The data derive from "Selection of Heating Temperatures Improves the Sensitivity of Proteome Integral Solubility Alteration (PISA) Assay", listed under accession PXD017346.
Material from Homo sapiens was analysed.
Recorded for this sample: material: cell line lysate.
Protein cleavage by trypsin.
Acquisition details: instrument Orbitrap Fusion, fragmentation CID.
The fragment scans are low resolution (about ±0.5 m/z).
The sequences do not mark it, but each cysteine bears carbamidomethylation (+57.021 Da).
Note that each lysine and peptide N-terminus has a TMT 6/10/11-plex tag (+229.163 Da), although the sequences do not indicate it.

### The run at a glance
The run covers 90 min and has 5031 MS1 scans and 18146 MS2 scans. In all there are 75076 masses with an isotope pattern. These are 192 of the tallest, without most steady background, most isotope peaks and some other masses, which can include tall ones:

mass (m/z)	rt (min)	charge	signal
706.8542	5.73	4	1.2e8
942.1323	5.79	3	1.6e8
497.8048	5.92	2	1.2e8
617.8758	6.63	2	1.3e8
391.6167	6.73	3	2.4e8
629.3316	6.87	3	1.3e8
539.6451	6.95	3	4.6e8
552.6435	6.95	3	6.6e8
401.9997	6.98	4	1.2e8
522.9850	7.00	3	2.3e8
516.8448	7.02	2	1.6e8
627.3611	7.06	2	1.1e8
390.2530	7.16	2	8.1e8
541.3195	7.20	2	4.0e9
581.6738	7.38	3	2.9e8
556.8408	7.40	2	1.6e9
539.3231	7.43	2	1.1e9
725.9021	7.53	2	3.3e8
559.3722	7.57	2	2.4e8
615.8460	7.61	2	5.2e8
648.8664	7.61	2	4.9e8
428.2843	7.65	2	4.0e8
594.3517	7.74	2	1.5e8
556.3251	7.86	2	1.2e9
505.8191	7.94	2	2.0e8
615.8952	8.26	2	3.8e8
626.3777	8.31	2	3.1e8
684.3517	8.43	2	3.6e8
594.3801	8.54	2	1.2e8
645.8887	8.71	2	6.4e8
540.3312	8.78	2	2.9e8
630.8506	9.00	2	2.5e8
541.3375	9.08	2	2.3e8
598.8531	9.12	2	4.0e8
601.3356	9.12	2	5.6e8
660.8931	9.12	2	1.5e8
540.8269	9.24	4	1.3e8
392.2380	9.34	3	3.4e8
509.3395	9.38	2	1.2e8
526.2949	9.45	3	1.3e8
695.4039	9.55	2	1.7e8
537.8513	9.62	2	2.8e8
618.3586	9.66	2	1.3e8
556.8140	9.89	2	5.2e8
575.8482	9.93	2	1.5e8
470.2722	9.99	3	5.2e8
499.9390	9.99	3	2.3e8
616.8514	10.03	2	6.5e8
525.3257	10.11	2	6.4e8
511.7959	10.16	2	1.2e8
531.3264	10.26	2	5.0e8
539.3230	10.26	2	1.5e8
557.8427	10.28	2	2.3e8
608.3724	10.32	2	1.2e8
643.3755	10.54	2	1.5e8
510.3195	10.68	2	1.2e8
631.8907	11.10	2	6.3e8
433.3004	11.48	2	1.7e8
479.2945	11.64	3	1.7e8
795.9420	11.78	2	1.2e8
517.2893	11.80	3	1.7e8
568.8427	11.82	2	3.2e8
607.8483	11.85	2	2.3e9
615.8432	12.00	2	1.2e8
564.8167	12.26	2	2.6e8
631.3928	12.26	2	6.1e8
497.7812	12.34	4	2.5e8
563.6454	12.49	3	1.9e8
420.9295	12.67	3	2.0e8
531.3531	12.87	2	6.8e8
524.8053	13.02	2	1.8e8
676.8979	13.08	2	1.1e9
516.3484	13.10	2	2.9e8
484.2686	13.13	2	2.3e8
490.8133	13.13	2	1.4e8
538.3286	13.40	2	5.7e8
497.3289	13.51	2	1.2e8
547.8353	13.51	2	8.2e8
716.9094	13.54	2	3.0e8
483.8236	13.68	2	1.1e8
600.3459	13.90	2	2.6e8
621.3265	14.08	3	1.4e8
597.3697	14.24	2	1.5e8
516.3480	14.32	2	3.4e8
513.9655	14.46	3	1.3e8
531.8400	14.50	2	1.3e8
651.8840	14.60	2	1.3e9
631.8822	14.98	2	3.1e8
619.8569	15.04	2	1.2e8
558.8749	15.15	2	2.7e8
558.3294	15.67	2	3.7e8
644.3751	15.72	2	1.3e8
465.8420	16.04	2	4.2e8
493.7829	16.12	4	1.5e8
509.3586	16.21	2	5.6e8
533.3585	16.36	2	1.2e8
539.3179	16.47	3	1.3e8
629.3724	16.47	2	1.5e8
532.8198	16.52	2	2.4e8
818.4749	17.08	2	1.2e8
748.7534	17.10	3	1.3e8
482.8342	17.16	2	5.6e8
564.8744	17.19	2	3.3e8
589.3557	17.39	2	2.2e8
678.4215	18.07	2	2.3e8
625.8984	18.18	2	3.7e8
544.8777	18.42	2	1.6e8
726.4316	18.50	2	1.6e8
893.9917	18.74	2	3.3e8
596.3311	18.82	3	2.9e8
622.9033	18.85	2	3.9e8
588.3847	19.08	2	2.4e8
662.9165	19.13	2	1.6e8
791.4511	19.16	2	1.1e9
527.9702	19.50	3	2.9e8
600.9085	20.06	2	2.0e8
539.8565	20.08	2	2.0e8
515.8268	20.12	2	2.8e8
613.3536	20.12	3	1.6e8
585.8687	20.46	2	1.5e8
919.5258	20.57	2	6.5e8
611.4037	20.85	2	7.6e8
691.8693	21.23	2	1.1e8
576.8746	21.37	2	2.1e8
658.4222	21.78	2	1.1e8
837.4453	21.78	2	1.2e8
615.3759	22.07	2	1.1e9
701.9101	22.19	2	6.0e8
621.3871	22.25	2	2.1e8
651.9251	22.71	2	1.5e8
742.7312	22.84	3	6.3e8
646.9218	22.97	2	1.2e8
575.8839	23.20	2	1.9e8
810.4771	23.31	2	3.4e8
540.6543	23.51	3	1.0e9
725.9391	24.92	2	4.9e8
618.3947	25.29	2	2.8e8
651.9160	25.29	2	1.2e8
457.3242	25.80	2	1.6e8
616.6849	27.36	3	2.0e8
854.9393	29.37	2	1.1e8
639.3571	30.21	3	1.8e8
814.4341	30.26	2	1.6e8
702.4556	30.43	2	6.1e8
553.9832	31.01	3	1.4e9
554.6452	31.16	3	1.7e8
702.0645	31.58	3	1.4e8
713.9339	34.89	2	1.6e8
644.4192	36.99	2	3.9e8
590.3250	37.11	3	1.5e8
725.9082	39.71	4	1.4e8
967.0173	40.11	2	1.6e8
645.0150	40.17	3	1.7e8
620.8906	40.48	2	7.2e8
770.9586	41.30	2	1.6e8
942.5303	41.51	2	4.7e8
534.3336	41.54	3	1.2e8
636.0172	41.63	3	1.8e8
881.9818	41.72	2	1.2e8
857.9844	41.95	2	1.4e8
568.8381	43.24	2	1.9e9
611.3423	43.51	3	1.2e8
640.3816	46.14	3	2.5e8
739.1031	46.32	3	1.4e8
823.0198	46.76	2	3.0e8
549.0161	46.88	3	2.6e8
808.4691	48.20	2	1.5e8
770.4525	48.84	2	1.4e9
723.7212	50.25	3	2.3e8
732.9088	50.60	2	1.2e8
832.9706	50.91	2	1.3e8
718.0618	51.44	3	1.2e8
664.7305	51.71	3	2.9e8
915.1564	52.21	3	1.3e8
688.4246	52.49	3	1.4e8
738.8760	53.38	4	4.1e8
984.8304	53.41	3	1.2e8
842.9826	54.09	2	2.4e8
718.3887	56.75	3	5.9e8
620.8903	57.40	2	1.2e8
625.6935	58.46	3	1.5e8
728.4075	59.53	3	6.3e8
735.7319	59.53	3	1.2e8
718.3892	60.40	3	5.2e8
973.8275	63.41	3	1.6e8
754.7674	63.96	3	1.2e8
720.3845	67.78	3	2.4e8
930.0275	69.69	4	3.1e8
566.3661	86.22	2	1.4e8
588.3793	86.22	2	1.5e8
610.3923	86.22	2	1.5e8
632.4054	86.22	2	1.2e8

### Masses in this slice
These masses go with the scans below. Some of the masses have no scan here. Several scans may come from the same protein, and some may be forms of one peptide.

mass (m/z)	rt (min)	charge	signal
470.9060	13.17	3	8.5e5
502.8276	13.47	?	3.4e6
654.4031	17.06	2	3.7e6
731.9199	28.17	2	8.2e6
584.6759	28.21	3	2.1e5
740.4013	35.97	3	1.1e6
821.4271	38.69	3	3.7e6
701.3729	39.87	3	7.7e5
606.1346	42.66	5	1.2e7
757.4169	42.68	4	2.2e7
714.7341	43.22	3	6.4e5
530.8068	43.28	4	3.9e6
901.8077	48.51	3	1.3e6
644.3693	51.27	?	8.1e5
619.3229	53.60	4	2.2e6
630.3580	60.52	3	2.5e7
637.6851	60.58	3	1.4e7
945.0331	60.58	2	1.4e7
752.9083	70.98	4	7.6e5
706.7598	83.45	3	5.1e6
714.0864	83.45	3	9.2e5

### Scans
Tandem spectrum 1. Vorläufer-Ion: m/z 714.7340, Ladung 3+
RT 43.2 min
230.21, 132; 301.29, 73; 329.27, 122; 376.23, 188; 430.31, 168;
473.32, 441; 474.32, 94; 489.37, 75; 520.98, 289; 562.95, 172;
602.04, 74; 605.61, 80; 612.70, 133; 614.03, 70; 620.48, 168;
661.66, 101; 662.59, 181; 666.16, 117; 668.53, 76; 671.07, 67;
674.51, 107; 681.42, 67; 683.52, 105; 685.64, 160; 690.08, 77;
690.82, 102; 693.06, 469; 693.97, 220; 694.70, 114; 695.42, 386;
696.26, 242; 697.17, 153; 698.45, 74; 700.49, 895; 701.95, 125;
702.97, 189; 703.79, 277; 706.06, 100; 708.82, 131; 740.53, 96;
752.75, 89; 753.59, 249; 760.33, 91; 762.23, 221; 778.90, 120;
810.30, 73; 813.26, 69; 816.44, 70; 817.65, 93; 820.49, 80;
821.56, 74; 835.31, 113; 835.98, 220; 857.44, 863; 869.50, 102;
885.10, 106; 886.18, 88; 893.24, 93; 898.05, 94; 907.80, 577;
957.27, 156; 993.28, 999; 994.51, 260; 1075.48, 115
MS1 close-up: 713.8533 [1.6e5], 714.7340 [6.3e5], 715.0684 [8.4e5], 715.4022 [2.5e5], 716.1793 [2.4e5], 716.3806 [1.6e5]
Peak identities: 301.29 = a1, 329.27 = b1, 376.23 = y1, 430.31 = b2, 473.32 = y2, 474.32 = y2 13C, 562.95 = b8²⁺, 612.70 = b9²⁺, 620.48 = y3, 695.42 = y10²⁺, 708.82 = p-H2O³⁺, 753.59 = b5, 760.33 = y11²⁺, 762.23 = b12²⁺, 810.30 = b6, 820.49 = y5, 835.31 = b13²⁺, 857.44 = y13²⁺, 907.80 = y14²⁺
Match: VTPPEGYEVVTVFPK, carrying a sodium ion in place of a proton (+21.982 Da) at an undetermined site
Conf.: 0.90
Runners-up: nothing close

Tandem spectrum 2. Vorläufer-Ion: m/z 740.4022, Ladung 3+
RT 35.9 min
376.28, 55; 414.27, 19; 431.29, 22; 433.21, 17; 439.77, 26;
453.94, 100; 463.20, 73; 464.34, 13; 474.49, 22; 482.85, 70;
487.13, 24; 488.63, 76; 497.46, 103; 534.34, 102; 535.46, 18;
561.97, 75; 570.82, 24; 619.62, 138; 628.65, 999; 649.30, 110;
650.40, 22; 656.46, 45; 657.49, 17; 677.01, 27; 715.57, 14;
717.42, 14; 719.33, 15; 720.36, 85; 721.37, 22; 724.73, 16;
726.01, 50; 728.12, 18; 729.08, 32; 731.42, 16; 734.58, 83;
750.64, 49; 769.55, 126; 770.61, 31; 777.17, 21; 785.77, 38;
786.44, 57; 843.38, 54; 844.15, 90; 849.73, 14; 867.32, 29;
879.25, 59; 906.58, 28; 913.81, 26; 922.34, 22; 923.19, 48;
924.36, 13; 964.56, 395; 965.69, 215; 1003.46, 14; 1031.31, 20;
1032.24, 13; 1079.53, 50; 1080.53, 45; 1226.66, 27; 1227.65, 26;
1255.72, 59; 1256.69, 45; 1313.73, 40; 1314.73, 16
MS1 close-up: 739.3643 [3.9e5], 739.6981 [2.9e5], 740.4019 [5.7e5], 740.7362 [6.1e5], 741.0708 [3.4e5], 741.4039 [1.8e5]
Peak identities: 376.28 = y1, 414.27 = b2, 453.94 = b6²⁺, 463.20 = y2, 464.34 = y2 13C, 482.85 = y7²⁺, 497.46 = b7²⁺, 534.34 = y3, 535.46 = y3 13C, 570.82 = b8²⁺, 619.62 = b9-H2O²⁺, 628.65 = b9²⁺, 649.30 = y4, 650.40 = y4 13C, 656.46 = b4, 657.49 = b4 13C, 677.01 = b10²⁺, 720.36 = y5, 721.37 = y5 13C, 726.01 = y11²⁺, 734.58 = p-H2O³⁺, 750.64 = b11²⁺, 769.55 = b5, 770.61 = b5 13C, 843.38 = b13²⁺, 906.58 = b6, 964.56 = y7, 965.69 = y7 13C, 1079.53 = y8, 1226.66 = y9, 1227.65 = y9 13C, 1255.72 = b9, 1256.69 = b9 13C, 1313.73 = y10, 1314.73 = y10 13C
Match: AIQNLHSFDPFADASK
Conf.: 0.99
Runners-up: nothing close

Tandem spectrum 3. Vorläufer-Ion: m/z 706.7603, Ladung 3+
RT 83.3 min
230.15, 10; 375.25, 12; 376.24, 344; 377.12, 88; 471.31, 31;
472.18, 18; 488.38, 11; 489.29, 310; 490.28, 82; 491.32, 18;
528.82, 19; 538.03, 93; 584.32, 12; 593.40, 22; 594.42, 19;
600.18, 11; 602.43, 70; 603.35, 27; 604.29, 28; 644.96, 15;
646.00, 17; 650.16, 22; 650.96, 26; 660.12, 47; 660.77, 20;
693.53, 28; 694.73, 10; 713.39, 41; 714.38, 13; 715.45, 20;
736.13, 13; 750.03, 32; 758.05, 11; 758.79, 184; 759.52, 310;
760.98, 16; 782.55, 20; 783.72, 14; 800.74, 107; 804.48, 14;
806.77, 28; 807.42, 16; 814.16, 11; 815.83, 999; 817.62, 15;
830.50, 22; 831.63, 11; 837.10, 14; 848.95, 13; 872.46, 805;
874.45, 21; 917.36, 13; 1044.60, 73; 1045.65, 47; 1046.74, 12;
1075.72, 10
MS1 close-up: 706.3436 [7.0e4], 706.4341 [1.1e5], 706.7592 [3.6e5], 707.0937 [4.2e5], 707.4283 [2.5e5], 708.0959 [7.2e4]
Peak identities: 376.24 = y1, 377.12 = y1 13C, 471.31 = y2-H2O, 489.29 = y2, 490.28 = y2 13C, 538.03 = y7²⁺, 602.43 = y3, 603.35 = y3 13C, 650.96 = y9-H2O²⁺, 660.12 = y9²⁺, 693.53 = b10-H2O²⁺, 713.39 = b4, 714.38 = b4 13C, 715.45 = y4, 750.03 = b11-H2O²⁺, 758.79 = b11²⁺, 782.55 = b5-H2O, 815.83 = b12²⁺, 830.50 = y5, 831.63 = y5 13C, 872.46 = b13²⁺, 1044.60 = b7, 1045.65 = b7 13C
Match: IEQLSPFPFDLLLK
Conf.: 0.99
Runners-up: nothing close

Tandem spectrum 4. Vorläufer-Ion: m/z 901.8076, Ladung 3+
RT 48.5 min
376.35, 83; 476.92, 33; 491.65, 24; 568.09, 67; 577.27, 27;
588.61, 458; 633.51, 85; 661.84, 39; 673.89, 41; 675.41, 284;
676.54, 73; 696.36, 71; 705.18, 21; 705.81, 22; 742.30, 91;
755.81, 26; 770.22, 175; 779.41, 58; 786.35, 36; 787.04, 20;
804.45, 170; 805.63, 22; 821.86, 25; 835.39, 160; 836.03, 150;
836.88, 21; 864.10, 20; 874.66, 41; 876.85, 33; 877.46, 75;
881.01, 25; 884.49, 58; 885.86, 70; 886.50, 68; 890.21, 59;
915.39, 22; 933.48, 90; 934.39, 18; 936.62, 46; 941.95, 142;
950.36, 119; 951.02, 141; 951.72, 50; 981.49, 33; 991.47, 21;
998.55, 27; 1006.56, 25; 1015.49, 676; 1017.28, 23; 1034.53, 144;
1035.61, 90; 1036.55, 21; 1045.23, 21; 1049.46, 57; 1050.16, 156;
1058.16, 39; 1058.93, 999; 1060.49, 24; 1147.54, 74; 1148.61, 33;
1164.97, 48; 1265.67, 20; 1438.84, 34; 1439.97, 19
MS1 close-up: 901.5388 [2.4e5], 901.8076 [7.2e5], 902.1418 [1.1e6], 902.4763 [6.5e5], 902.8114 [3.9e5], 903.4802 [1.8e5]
Peak identities: 376.35 = y1, 476.92 = b6²⁺, 588.61 = y3, 633.51 = b9²⁺, 661.84 = b10²⁺, 675.41 = y4, 676.54 = y4 13C, 742.30 = b4, 770.22 = b12-H2O²⁺ or b12-NH3²⁺, 786.35 = y5-H2O, 804.45 = y5, 805.63 = y5 13C, 835.39 = b13²⁺, 915.39 = y6-H2O, 933.48 = y6, 941.95 = b15-NH3²⁺ or b15-H2O²⁺, 950.36 = b15²⁺, 981.49 = y16²⁺, 1015.49 = b16²⁺, 1034.53 = y7, 1035.61 = y7 13C, 1058.93 = b17²⁺, 1147.54 = y8, 1265.67 = b9, 1438.84 = y11, 1439.97 = y11 13C
Match: CSHQPISLLGSFLTEESPDK
Conf.: 0.99
Runners-up: nothing close

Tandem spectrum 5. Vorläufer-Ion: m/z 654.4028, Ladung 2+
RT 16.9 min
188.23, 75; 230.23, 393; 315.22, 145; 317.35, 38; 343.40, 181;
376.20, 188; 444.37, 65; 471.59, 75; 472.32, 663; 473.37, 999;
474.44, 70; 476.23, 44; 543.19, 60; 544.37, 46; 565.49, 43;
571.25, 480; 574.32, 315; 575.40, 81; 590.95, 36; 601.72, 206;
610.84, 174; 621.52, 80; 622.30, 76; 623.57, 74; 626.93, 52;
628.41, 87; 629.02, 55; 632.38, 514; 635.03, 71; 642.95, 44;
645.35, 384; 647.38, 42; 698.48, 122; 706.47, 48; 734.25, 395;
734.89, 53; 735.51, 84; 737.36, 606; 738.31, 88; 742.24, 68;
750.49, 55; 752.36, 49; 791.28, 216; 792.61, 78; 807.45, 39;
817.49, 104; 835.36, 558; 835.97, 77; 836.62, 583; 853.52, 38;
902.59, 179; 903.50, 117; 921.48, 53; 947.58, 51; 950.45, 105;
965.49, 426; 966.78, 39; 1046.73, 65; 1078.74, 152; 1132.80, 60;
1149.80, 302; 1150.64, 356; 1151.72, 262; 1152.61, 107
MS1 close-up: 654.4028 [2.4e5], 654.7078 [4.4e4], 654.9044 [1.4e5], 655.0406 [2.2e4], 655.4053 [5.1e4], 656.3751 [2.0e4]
Peak identities: 315.22 = a1, 343.40 = b1, 376.20 = y1, 444.37 = a2, 472.32 = b2, 473.37 = y2, 474.44 = y2 13C, 543.19 = a3, 571.25 = b3, 574.32 = y3, 575.40 = y3 13C, 645.35 = p-H2O²⁺, 706.47 = a4, 734.25 = b4, 737.36 = y4, 738.31 = y4 13C, 807.45 = a5, 817.49 = b5-H2O, 835.36 = b5, 836.62 = y5, 947.58 = y6-H2O, 965.49 = y6
Match: LEVYTPK
Conf.: 0.99
Runners-up: nothing close

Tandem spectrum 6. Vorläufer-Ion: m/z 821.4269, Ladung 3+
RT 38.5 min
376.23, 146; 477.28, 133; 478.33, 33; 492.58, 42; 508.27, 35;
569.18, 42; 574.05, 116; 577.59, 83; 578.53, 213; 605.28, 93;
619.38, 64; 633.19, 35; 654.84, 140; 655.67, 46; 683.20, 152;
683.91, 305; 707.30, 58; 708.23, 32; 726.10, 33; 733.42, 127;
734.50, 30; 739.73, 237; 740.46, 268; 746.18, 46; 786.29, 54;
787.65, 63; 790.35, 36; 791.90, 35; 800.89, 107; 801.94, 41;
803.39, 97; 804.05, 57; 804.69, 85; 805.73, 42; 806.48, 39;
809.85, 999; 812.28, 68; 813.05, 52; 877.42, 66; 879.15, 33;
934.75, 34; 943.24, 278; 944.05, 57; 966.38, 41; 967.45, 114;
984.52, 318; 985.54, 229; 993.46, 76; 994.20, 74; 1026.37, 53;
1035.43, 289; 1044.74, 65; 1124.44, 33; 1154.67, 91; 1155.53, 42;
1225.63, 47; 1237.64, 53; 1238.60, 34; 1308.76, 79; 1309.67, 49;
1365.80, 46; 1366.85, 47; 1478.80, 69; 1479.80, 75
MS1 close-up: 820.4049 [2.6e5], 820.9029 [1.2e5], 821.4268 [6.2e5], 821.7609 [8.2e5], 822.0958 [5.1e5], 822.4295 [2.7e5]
Peak identities: 376.23 = y1, 477.28 = y2, 478.33 = y2 13C, 605.28 = b3, 619.38 = b9²⁺, 654.84 = b10²⁺, 683.20 = b11²⁺, 707.30 = y4, 708.23 = y4 13C, 733.42 = b4, 734.50 = b4 13C, 739.73 = b12²⁺, 790.35 = b5, 803.39 = y5-H2O, 877.42 = b6, 943.24 = b15²⁺, 967.45 = y6-NH3, 984.52 = y6, 985.54 = y6 13C, 993.46 = b16²⁺, 1124.44 = b8, 1154.67 = y8, 1155.53 = y8 13C, 1225.63 = y9, 1237.64 = b9, 1238.60 = b9 13C, 1308.76 = b10, 1309.67 = b10 13C, 1365.80 = b11, 1366.85 = b11 13C, 1478.80 = b12, 1479.80 = b12 13C
Match: DFLQGSSCIAGIYNETTK
Conf.: 0.99
Runners-up: nothing close

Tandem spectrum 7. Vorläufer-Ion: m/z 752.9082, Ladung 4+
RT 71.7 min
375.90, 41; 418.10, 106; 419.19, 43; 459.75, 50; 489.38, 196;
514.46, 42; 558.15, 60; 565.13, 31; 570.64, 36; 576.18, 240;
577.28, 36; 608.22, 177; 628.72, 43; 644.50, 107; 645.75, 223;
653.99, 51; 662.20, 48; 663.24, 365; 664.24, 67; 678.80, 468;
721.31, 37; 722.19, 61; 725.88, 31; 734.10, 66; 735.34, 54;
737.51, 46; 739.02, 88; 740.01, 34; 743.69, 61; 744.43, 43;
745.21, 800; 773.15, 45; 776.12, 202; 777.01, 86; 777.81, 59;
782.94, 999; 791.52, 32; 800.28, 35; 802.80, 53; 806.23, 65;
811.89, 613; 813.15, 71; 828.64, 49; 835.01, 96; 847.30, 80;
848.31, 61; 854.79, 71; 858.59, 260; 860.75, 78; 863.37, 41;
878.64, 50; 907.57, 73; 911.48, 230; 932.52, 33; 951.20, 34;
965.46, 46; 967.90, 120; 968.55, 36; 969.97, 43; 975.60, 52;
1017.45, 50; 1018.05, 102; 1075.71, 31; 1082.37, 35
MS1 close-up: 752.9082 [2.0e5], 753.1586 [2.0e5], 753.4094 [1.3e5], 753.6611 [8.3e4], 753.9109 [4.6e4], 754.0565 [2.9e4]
Peak identities: 418.10 = y3, 558.15 = y5-H2O, 576.18 = y5, 577.28 = y5 13C, 663.24 = y6, 664.24 = y6 13C, 847.30 = y8, 911.48 = b12²⁺, 967.90 = b13²⁺, 1018.05 = b14²⁺
Match: DESKPPFSYAQLIVQAISSAQDR
Conf.: 0.99
Runners-up: nothing close

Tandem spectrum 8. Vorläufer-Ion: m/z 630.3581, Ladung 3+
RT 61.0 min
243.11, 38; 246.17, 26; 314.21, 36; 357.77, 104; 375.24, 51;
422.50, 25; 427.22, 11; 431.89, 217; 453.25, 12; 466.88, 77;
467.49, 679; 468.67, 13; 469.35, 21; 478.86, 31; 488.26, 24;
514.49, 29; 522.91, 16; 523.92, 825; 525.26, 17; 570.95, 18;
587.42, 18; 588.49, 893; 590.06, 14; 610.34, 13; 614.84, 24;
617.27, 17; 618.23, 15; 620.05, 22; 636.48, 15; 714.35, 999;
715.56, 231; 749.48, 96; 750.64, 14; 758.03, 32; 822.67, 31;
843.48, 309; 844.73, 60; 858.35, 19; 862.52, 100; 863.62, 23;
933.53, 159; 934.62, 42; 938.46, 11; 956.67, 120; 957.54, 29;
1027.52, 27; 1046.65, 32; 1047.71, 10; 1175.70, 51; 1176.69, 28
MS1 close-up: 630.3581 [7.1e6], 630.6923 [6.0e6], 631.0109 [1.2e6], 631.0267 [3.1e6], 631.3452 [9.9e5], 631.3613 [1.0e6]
Peak identities: 246.17 = y2, 357.77 = y6²⁺, 375.24 = y3, 422.50 = y7²⁺, 431.89 = b6²⁺, 467.49 = b7²⁺, 478.86 = y8²⁺, 488.26 = y4, 514.49 = y9²⁺, 523.92 = b8²⁺, 588.49 = b9²⁺, 714.35 = y6, 749.48 = b5, 750.64 = b5 13C, 758.03 = b12²⁺, 822.67 = b13²⁺, 843.48 = y7, 862.52 = b6, 863.62 = b6 13C, 933.53 = b7, 934.62 = b7 13C, 956.67 = y8, 957.54 = y8 13C, 1027.52 = y9, 1046.65 = b8, 1047.71 = b8 13C, 1175.70 = b9, 1176.69 = b9 13C
Match: ATSFLLALEPELEAR
Conf.: 0.99
Runners-up: nothing close

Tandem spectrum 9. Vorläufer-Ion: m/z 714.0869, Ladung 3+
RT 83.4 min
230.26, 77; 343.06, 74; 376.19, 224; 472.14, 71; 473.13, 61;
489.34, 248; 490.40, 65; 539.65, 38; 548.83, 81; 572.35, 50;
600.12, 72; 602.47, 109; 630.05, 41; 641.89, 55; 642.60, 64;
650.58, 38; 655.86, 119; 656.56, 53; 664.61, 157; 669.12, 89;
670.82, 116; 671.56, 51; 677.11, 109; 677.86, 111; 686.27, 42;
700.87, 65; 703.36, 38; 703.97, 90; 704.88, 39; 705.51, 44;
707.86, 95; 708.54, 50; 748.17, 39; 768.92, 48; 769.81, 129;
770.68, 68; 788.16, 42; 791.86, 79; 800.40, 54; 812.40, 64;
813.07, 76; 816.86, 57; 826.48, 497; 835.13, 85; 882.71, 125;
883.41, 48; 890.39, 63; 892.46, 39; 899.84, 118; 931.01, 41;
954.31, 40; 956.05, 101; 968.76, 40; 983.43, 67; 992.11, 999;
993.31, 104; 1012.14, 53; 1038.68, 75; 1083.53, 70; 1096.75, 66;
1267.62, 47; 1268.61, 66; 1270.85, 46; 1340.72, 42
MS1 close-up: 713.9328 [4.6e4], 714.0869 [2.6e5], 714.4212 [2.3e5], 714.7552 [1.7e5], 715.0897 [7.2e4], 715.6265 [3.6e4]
Relative to scan 3, this peptide measures about 21.98 Da heavier. The peaks in common include that scan's y1, y2 and y3. Shifted by that mass, divided by the ion's charge: that scan's b11²⁺ to 769.81, b12²⁺ to 826.48, y7²⁺ to 548.83, y9²⁺ to 670.82.
Peak identities: 343.06 = b1, 376.19 = y1, 472.14 = b2, 489.34 = y2, 490.40 = y2 13C, 548.83 = y7²⁺, 572.35 = a3, 602.47 = y3, 670.82 = y9²⁺, 769.81 = b11²⁺, 800.40 = b5, 826.48 = b12²⁺, 835.13 = y12²⁺, 882.71 = b13²⁺, 899.84 = y13²⁺, 1096.75 = y7, 1340.72 = y9
Match: IEQLSPFPFDLLLK with a sodium ion in place of a proton (+21.982 Da); the site is not settled
Conf.: 0.90
Runners-up: nothing close

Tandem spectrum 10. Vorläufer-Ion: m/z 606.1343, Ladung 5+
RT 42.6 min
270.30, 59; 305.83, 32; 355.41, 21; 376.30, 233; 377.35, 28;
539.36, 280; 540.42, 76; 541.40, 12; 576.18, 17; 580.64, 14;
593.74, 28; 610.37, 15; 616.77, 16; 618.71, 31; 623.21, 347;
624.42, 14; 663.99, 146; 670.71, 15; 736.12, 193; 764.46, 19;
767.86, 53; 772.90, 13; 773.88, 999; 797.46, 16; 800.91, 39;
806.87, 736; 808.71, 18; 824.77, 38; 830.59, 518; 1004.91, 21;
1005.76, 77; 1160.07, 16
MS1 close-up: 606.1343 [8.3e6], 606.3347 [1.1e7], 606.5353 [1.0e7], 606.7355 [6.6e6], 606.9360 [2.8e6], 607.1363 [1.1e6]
Peak identities: 270.30 = y2²⁺, 305.83 = y3²⁺, 355.41 = y4²⁺, 376.30 = y1, 377.35 = y1 13C, 539.36 = y2, 540.42 = y2 13C, 736.12 = b17³⁺, 806.87 = b19³⁺, 830.59 = b20³⁺, 1004.91 = b15²⁺
Match: APDELHYTYLDTFGRPVIVAYK
Conf.: 0.90
Runners-up: nothing close

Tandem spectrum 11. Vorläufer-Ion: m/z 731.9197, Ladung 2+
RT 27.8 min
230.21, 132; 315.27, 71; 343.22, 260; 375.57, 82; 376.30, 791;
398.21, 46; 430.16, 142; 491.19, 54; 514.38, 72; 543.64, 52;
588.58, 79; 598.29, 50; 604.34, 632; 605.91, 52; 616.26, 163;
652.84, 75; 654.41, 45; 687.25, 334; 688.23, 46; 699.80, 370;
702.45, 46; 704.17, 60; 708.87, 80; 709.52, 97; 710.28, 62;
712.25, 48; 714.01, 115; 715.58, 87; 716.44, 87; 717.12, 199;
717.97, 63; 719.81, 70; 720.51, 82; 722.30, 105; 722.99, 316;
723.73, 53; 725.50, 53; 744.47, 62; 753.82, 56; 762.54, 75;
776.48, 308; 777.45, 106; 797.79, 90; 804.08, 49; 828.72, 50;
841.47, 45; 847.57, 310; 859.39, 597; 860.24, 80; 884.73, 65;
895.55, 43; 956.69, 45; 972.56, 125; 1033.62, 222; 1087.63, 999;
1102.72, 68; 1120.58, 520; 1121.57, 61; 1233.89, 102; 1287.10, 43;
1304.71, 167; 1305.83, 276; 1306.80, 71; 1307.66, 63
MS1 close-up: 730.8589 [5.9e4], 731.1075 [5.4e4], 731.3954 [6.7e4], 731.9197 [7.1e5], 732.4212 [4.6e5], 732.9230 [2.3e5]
Peak identities: 315.27 = a1, 343.22 = b1, 376.30 = y1, 430.16 = b2, 491.19 = y2, 598.29 = b3-H2O, 604.34 = y3, 616.26 = b3, 687.25 = b4, 688.23 = b4 13C, 702.45 = y4-NH3, 716.44 = a5, 722.99 = p-H2O²⁺, 744.47 = b5, 776.48 = y5, 777.45 = y5 13C, 841.47 = b6-H2O, 847.57 = y6, 859.39 = b6, 860.24 = b6 13C, 972.56 = b7, 1033.62 = y7, 1087.63 = b8, 1102.72 = y8-H2O, 1120.58 = y8, 1121.57 = y8 13C
Match: ISWAGDLDK
Conf.: 0.99
Runners-up: nothing close

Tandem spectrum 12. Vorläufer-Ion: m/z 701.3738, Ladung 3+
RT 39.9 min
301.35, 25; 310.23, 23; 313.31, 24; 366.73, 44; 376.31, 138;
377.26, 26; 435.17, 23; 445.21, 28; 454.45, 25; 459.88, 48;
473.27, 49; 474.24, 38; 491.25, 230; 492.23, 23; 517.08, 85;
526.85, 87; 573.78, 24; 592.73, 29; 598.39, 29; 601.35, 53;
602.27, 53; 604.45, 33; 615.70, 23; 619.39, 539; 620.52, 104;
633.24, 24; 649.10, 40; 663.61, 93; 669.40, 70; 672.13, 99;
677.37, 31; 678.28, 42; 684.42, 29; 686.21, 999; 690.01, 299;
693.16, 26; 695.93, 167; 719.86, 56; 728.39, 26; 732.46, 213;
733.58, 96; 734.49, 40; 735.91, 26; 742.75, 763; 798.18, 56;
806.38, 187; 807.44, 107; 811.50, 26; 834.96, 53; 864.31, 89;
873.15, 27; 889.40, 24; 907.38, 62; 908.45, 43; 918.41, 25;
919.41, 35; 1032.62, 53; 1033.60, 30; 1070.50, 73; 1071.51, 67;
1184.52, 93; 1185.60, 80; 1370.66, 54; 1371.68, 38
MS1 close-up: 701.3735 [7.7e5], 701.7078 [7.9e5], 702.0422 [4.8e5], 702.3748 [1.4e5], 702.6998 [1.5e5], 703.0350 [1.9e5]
Peak identities: 310.23 = y3²⁺, 366.73 = y4²⁺, 376.31 = y1, 377.26 = y1 13C, 445.21 = b2, 473.27 = y2-H2O, 491.25 = y2, 492.23 = y2 13C, 517.08 = y6²⁺, 526.85 = b7-H2O²⁺, 592.73 = b8²⁺, 598.39 = y7²⁺, 601.35 = y3-H2O, 619.39 = y3, 620.52 = y3 13C, 686.21 = b9²⁺, 732.46 = y4, 733.58 = y4 13C, 742.75 = b10²⁺, 806.38 = b5 or b11²⁺, 864.31 = b12²⁺, 889.40 = b6-H2O, 907.38 = b6, 908.45 = b6 13C, 918.41 = y5, 1032.62 = y6, 1033.60 = y6 13C, 1070.50 = b7, 1184.52 = b8, 1185.60 = b8 13C, 1370.66 = b9, 1371.68 = b9 13C
Match: TNFDVTYNWIQDK
Conf.: 0.99
Runners-up: nothing close

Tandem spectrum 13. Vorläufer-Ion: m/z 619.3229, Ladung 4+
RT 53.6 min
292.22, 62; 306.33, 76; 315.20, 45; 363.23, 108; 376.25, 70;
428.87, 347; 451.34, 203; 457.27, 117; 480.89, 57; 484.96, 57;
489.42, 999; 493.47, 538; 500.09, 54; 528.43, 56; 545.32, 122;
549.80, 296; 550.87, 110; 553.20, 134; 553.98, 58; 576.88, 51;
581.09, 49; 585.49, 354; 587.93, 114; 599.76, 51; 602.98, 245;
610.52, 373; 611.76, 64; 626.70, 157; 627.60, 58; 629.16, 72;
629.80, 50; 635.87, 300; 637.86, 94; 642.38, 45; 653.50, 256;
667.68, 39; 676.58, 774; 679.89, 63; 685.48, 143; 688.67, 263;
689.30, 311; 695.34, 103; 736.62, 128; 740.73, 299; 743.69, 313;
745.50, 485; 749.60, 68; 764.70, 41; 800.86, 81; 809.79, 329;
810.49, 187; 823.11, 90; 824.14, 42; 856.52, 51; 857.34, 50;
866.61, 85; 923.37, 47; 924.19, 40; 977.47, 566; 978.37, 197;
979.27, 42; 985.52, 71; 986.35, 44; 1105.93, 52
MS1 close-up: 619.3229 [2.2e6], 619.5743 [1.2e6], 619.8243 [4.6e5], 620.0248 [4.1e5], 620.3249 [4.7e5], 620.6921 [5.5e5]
Peak identities: 457.27 = b2, 489.42 = y8²⁺, 493.47 = b7²⁺, 528.43 = b3, 549.80 = b8²⁺, 553.20 = y9²⁺, 585.49 = b9²⁺, 602.98 = y10²⁺, 635.87 = b10²⁺, 653.50 = y11²⁺, 676.58 = b11-H2O²⁺, 685.48 = b11²⁺, 689.30 = y12²⁺, 695.34 = y5, 745.50 = y13²⁺, 749.60 = b12²⁺, 800.86 = y14-H2O²⁺, 809.79 = y14²⁺, 823.11 = y6, 824.14 = y6 13C, 856.52 = b6, 866.61 = y15²⁺, 923.37 = y16²⁺, 977.47 = y8, 978.37 = y8 13C, 985.52 = b7, 986.35 = b7 13C
Match: LNATNIELATVQPGQNFHMF
Conf.: 0.99
Runners-up: nothing close

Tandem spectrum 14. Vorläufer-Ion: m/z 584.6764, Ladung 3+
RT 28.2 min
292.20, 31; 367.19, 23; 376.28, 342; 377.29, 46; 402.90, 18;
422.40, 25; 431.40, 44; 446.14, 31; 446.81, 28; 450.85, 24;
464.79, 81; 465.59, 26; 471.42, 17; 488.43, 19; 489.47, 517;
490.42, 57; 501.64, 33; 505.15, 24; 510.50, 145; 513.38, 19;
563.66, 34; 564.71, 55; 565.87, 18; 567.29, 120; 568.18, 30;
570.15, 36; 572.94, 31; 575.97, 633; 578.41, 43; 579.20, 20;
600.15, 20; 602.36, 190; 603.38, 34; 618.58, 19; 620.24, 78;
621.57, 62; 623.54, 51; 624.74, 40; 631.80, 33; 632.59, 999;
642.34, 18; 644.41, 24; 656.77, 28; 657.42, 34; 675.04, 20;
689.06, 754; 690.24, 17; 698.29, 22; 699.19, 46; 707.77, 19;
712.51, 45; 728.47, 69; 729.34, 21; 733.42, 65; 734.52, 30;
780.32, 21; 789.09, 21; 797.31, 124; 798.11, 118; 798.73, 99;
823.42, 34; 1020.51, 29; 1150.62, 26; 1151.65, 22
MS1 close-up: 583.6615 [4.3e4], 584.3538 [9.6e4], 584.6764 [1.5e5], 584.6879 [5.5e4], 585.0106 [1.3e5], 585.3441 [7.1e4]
Peak identities: 376.28 = y1, 377.29 = y1 13C, 431.40 = y5²⁺, 489.47 = y2, 490.42 = y2 13C, 510.50 = b7²⁺, 567.29 = b8-H2O²⁺ or b8-NH3²⁺, 575.97 = b8²⁺, 602.36 = y3, 603.38 = y3 13C, 632.59 = b9²⁺, 689.06 = b10²⁺, 728.47 = b5, 729.34 = b5 13C, 733.42 = y4, 734.52 = y4 13C, 1150.62 = b8, 1151.65 = b8 13C
Match: EAVAQYQMIIK
Conf.: 0.99
Runners-up: nothing close

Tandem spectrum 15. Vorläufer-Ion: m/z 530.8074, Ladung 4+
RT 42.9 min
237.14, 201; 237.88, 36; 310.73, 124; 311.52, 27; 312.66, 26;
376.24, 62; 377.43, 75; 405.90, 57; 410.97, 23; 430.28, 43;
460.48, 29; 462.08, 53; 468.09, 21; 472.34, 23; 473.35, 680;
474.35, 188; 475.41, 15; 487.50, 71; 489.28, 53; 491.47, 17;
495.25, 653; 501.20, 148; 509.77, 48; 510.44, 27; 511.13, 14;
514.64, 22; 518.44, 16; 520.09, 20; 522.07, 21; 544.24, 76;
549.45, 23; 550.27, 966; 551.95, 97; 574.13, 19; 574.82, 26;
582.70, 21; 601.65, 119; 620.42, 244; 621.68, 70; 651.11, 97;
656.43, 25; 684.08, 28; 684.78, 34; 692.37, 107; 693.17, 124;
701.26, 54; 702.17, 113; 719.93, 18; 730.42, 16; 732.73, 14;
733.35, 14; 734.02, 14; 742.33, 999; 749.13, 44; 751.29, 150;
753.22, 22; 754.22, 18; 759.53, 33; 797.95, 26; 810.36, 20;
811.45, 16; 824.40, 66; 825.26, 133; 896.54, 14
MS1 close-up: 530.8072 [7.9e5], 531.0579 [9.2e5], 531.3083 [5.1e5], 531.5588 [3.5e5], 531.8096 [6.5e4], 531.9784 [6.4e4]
Against scan 1, this peptide measures about 21.98 Da lighter. The peaks in common include scan 1's b2, y1, y2 and y3. Shifted by that mass, divided by the ion's charge: scan 1's b8²⁺ to 551.95, b9²⁺ to 601.65, b12²⁺ to 751.29, y11²⁺ to 749.13.
Peak identities: 237.14 = y2²⁺, 310.73 = y3²⁺, 376.24 = y1, 430.28 = b2, 473.35 = y2, 474.35 = y2 13C, 551.95 = b8²⁺, 601.65 = b9²⁺, 620.42 = y3, 651.11 = b10²⁺, 692.37 = b11-H2O²⁺, 742.33 = b12-H2O²⁺, 749.13 = y11²⁺, 751.29 = b12²⁺
Match: VTPPEGYEVVTVFPK
Conf.: 0.99
Runners-up: nothing close

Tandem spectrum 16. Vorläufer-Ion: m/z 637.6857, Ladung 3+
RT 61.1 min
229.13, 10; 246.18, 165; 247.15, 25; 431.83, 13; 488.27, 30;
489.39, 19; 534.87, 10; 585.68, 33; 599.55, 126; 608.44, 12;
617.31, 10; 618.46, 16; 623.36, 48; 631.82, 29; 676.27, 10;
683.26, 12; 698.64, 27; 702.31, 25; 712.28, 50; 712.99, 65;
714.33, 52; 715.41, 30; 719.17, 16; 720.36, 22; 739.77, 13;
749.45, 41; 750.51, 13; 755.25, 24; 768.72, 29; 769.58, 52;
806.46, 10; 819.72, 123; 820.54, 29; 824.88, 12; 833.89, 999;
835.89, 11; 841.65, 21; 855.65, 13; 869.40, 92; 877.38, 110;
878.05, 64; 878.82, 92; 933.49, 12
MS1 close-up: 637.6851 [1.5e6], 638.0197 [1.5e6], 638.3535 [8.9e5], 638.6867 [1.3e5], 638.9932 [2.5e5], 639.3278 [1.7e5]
Compared with scan 8, the neutral mass is about 21.98 Da heavier. The peaks in common include that scan's b5, y2, y4 and y6. Moved by the same mass, divided by the ion's charge: scan 8's b9²⁺ to 599.55, b13²⁺ to 833.89.
Peak identities: 246.18 = y2, 488.27 = y4, 599.55 = b9²⁺, 631.82 = p-H2O³⁺, 714.33 = y6, 715.41 = y6 13C, 749.45 = b5, 750.51 = b5 13C, 755.25 = y13²⁺, 833.89 = b13²⁺, 869.40 = b14²⁺
Match: ATSFLLALEPELEAR + a sodium ion in place of a proton (+21.982 Da) (site open)
Conf.: 0.90
Runners-up: nothing close

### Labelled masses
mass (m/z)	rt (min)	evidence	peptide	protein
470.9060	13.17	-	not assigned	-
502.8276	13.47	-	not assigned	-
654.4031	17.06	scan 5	LEVYTPK	MPZL1
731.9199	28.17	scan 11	ISWAGDLDK	MPZL1
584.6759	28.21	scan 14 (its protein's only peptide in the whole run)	EAVAQYQMIIK	SKIC3 (rests on one peptide)
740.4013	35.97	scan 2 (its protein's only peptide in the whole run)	AIQNLHSFDPFADASK	EIF1 (rests on one peptide)
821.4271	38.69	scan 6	DFLQGSSCIAGIYNETTK	DSP
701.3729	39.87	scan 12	TNFDVTYNWIQDK	ERP44
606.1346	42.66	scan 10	APDELHYTYLDTFGRPVIVAYK	RPN1
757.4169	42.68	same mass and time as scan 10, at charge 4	APDELHYTYLDTFGRPVIVAYK	RPN1
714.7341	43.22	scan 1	VTPPEGYEVVTVFPK and a sodium ion in place of a proton (+21.982 Da), position not fixed by the fragments	PDLIM1
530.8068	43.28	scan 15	VTPPEGYEVVTVFPK	PDLIM1
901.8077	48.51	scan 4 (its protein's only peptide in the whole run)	CSHQPISLLGSFLTEESPDK	ARHGEF35 (or a close relative) (rests on one peptide)
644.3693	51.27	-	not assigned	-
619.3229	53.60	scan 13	LNATNIELATVQPGQNFHMF	PSMA5
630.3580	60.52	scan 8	ATSFLLALEPELEAR	RPN1
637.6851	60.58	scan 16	ATSFLLALEPELEAR with a sodium ion in place of a proton (+21.982 Da); the site is not settled	RPN1
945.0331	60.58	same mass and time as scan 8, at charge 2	ATSFLLALEPELEAR	RPN1
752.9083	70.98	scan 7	DESKPPFSYAQLIVQAISSAQDR	FOXK1
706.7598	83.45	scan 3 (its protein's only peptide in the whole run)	IEQLSPFPFDLLLK	OGDH (rests on one peptide)
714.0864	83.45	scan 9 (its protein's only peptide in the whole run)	IEQLSPFPFDLLLK + a sodium ion in place of a proton (+21.982 Da) (site open)	OGDH (rests on one peptide)

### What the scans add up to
- Scans 5 and 11: 2 peptides of Myelin protein zero-like protein 1 (MPZL1, O95297). These scans cover residues 38-44 and 107-115 of its 269 residues.
- Scans 8, 10 and 16: 2 peptides of Dolichyl-diphosphooligosaccharide--protein glycosyltransferase subunit 1 (RPN1, P04843). These scans cover residues 66-80 and 392-413 of its 607 residues.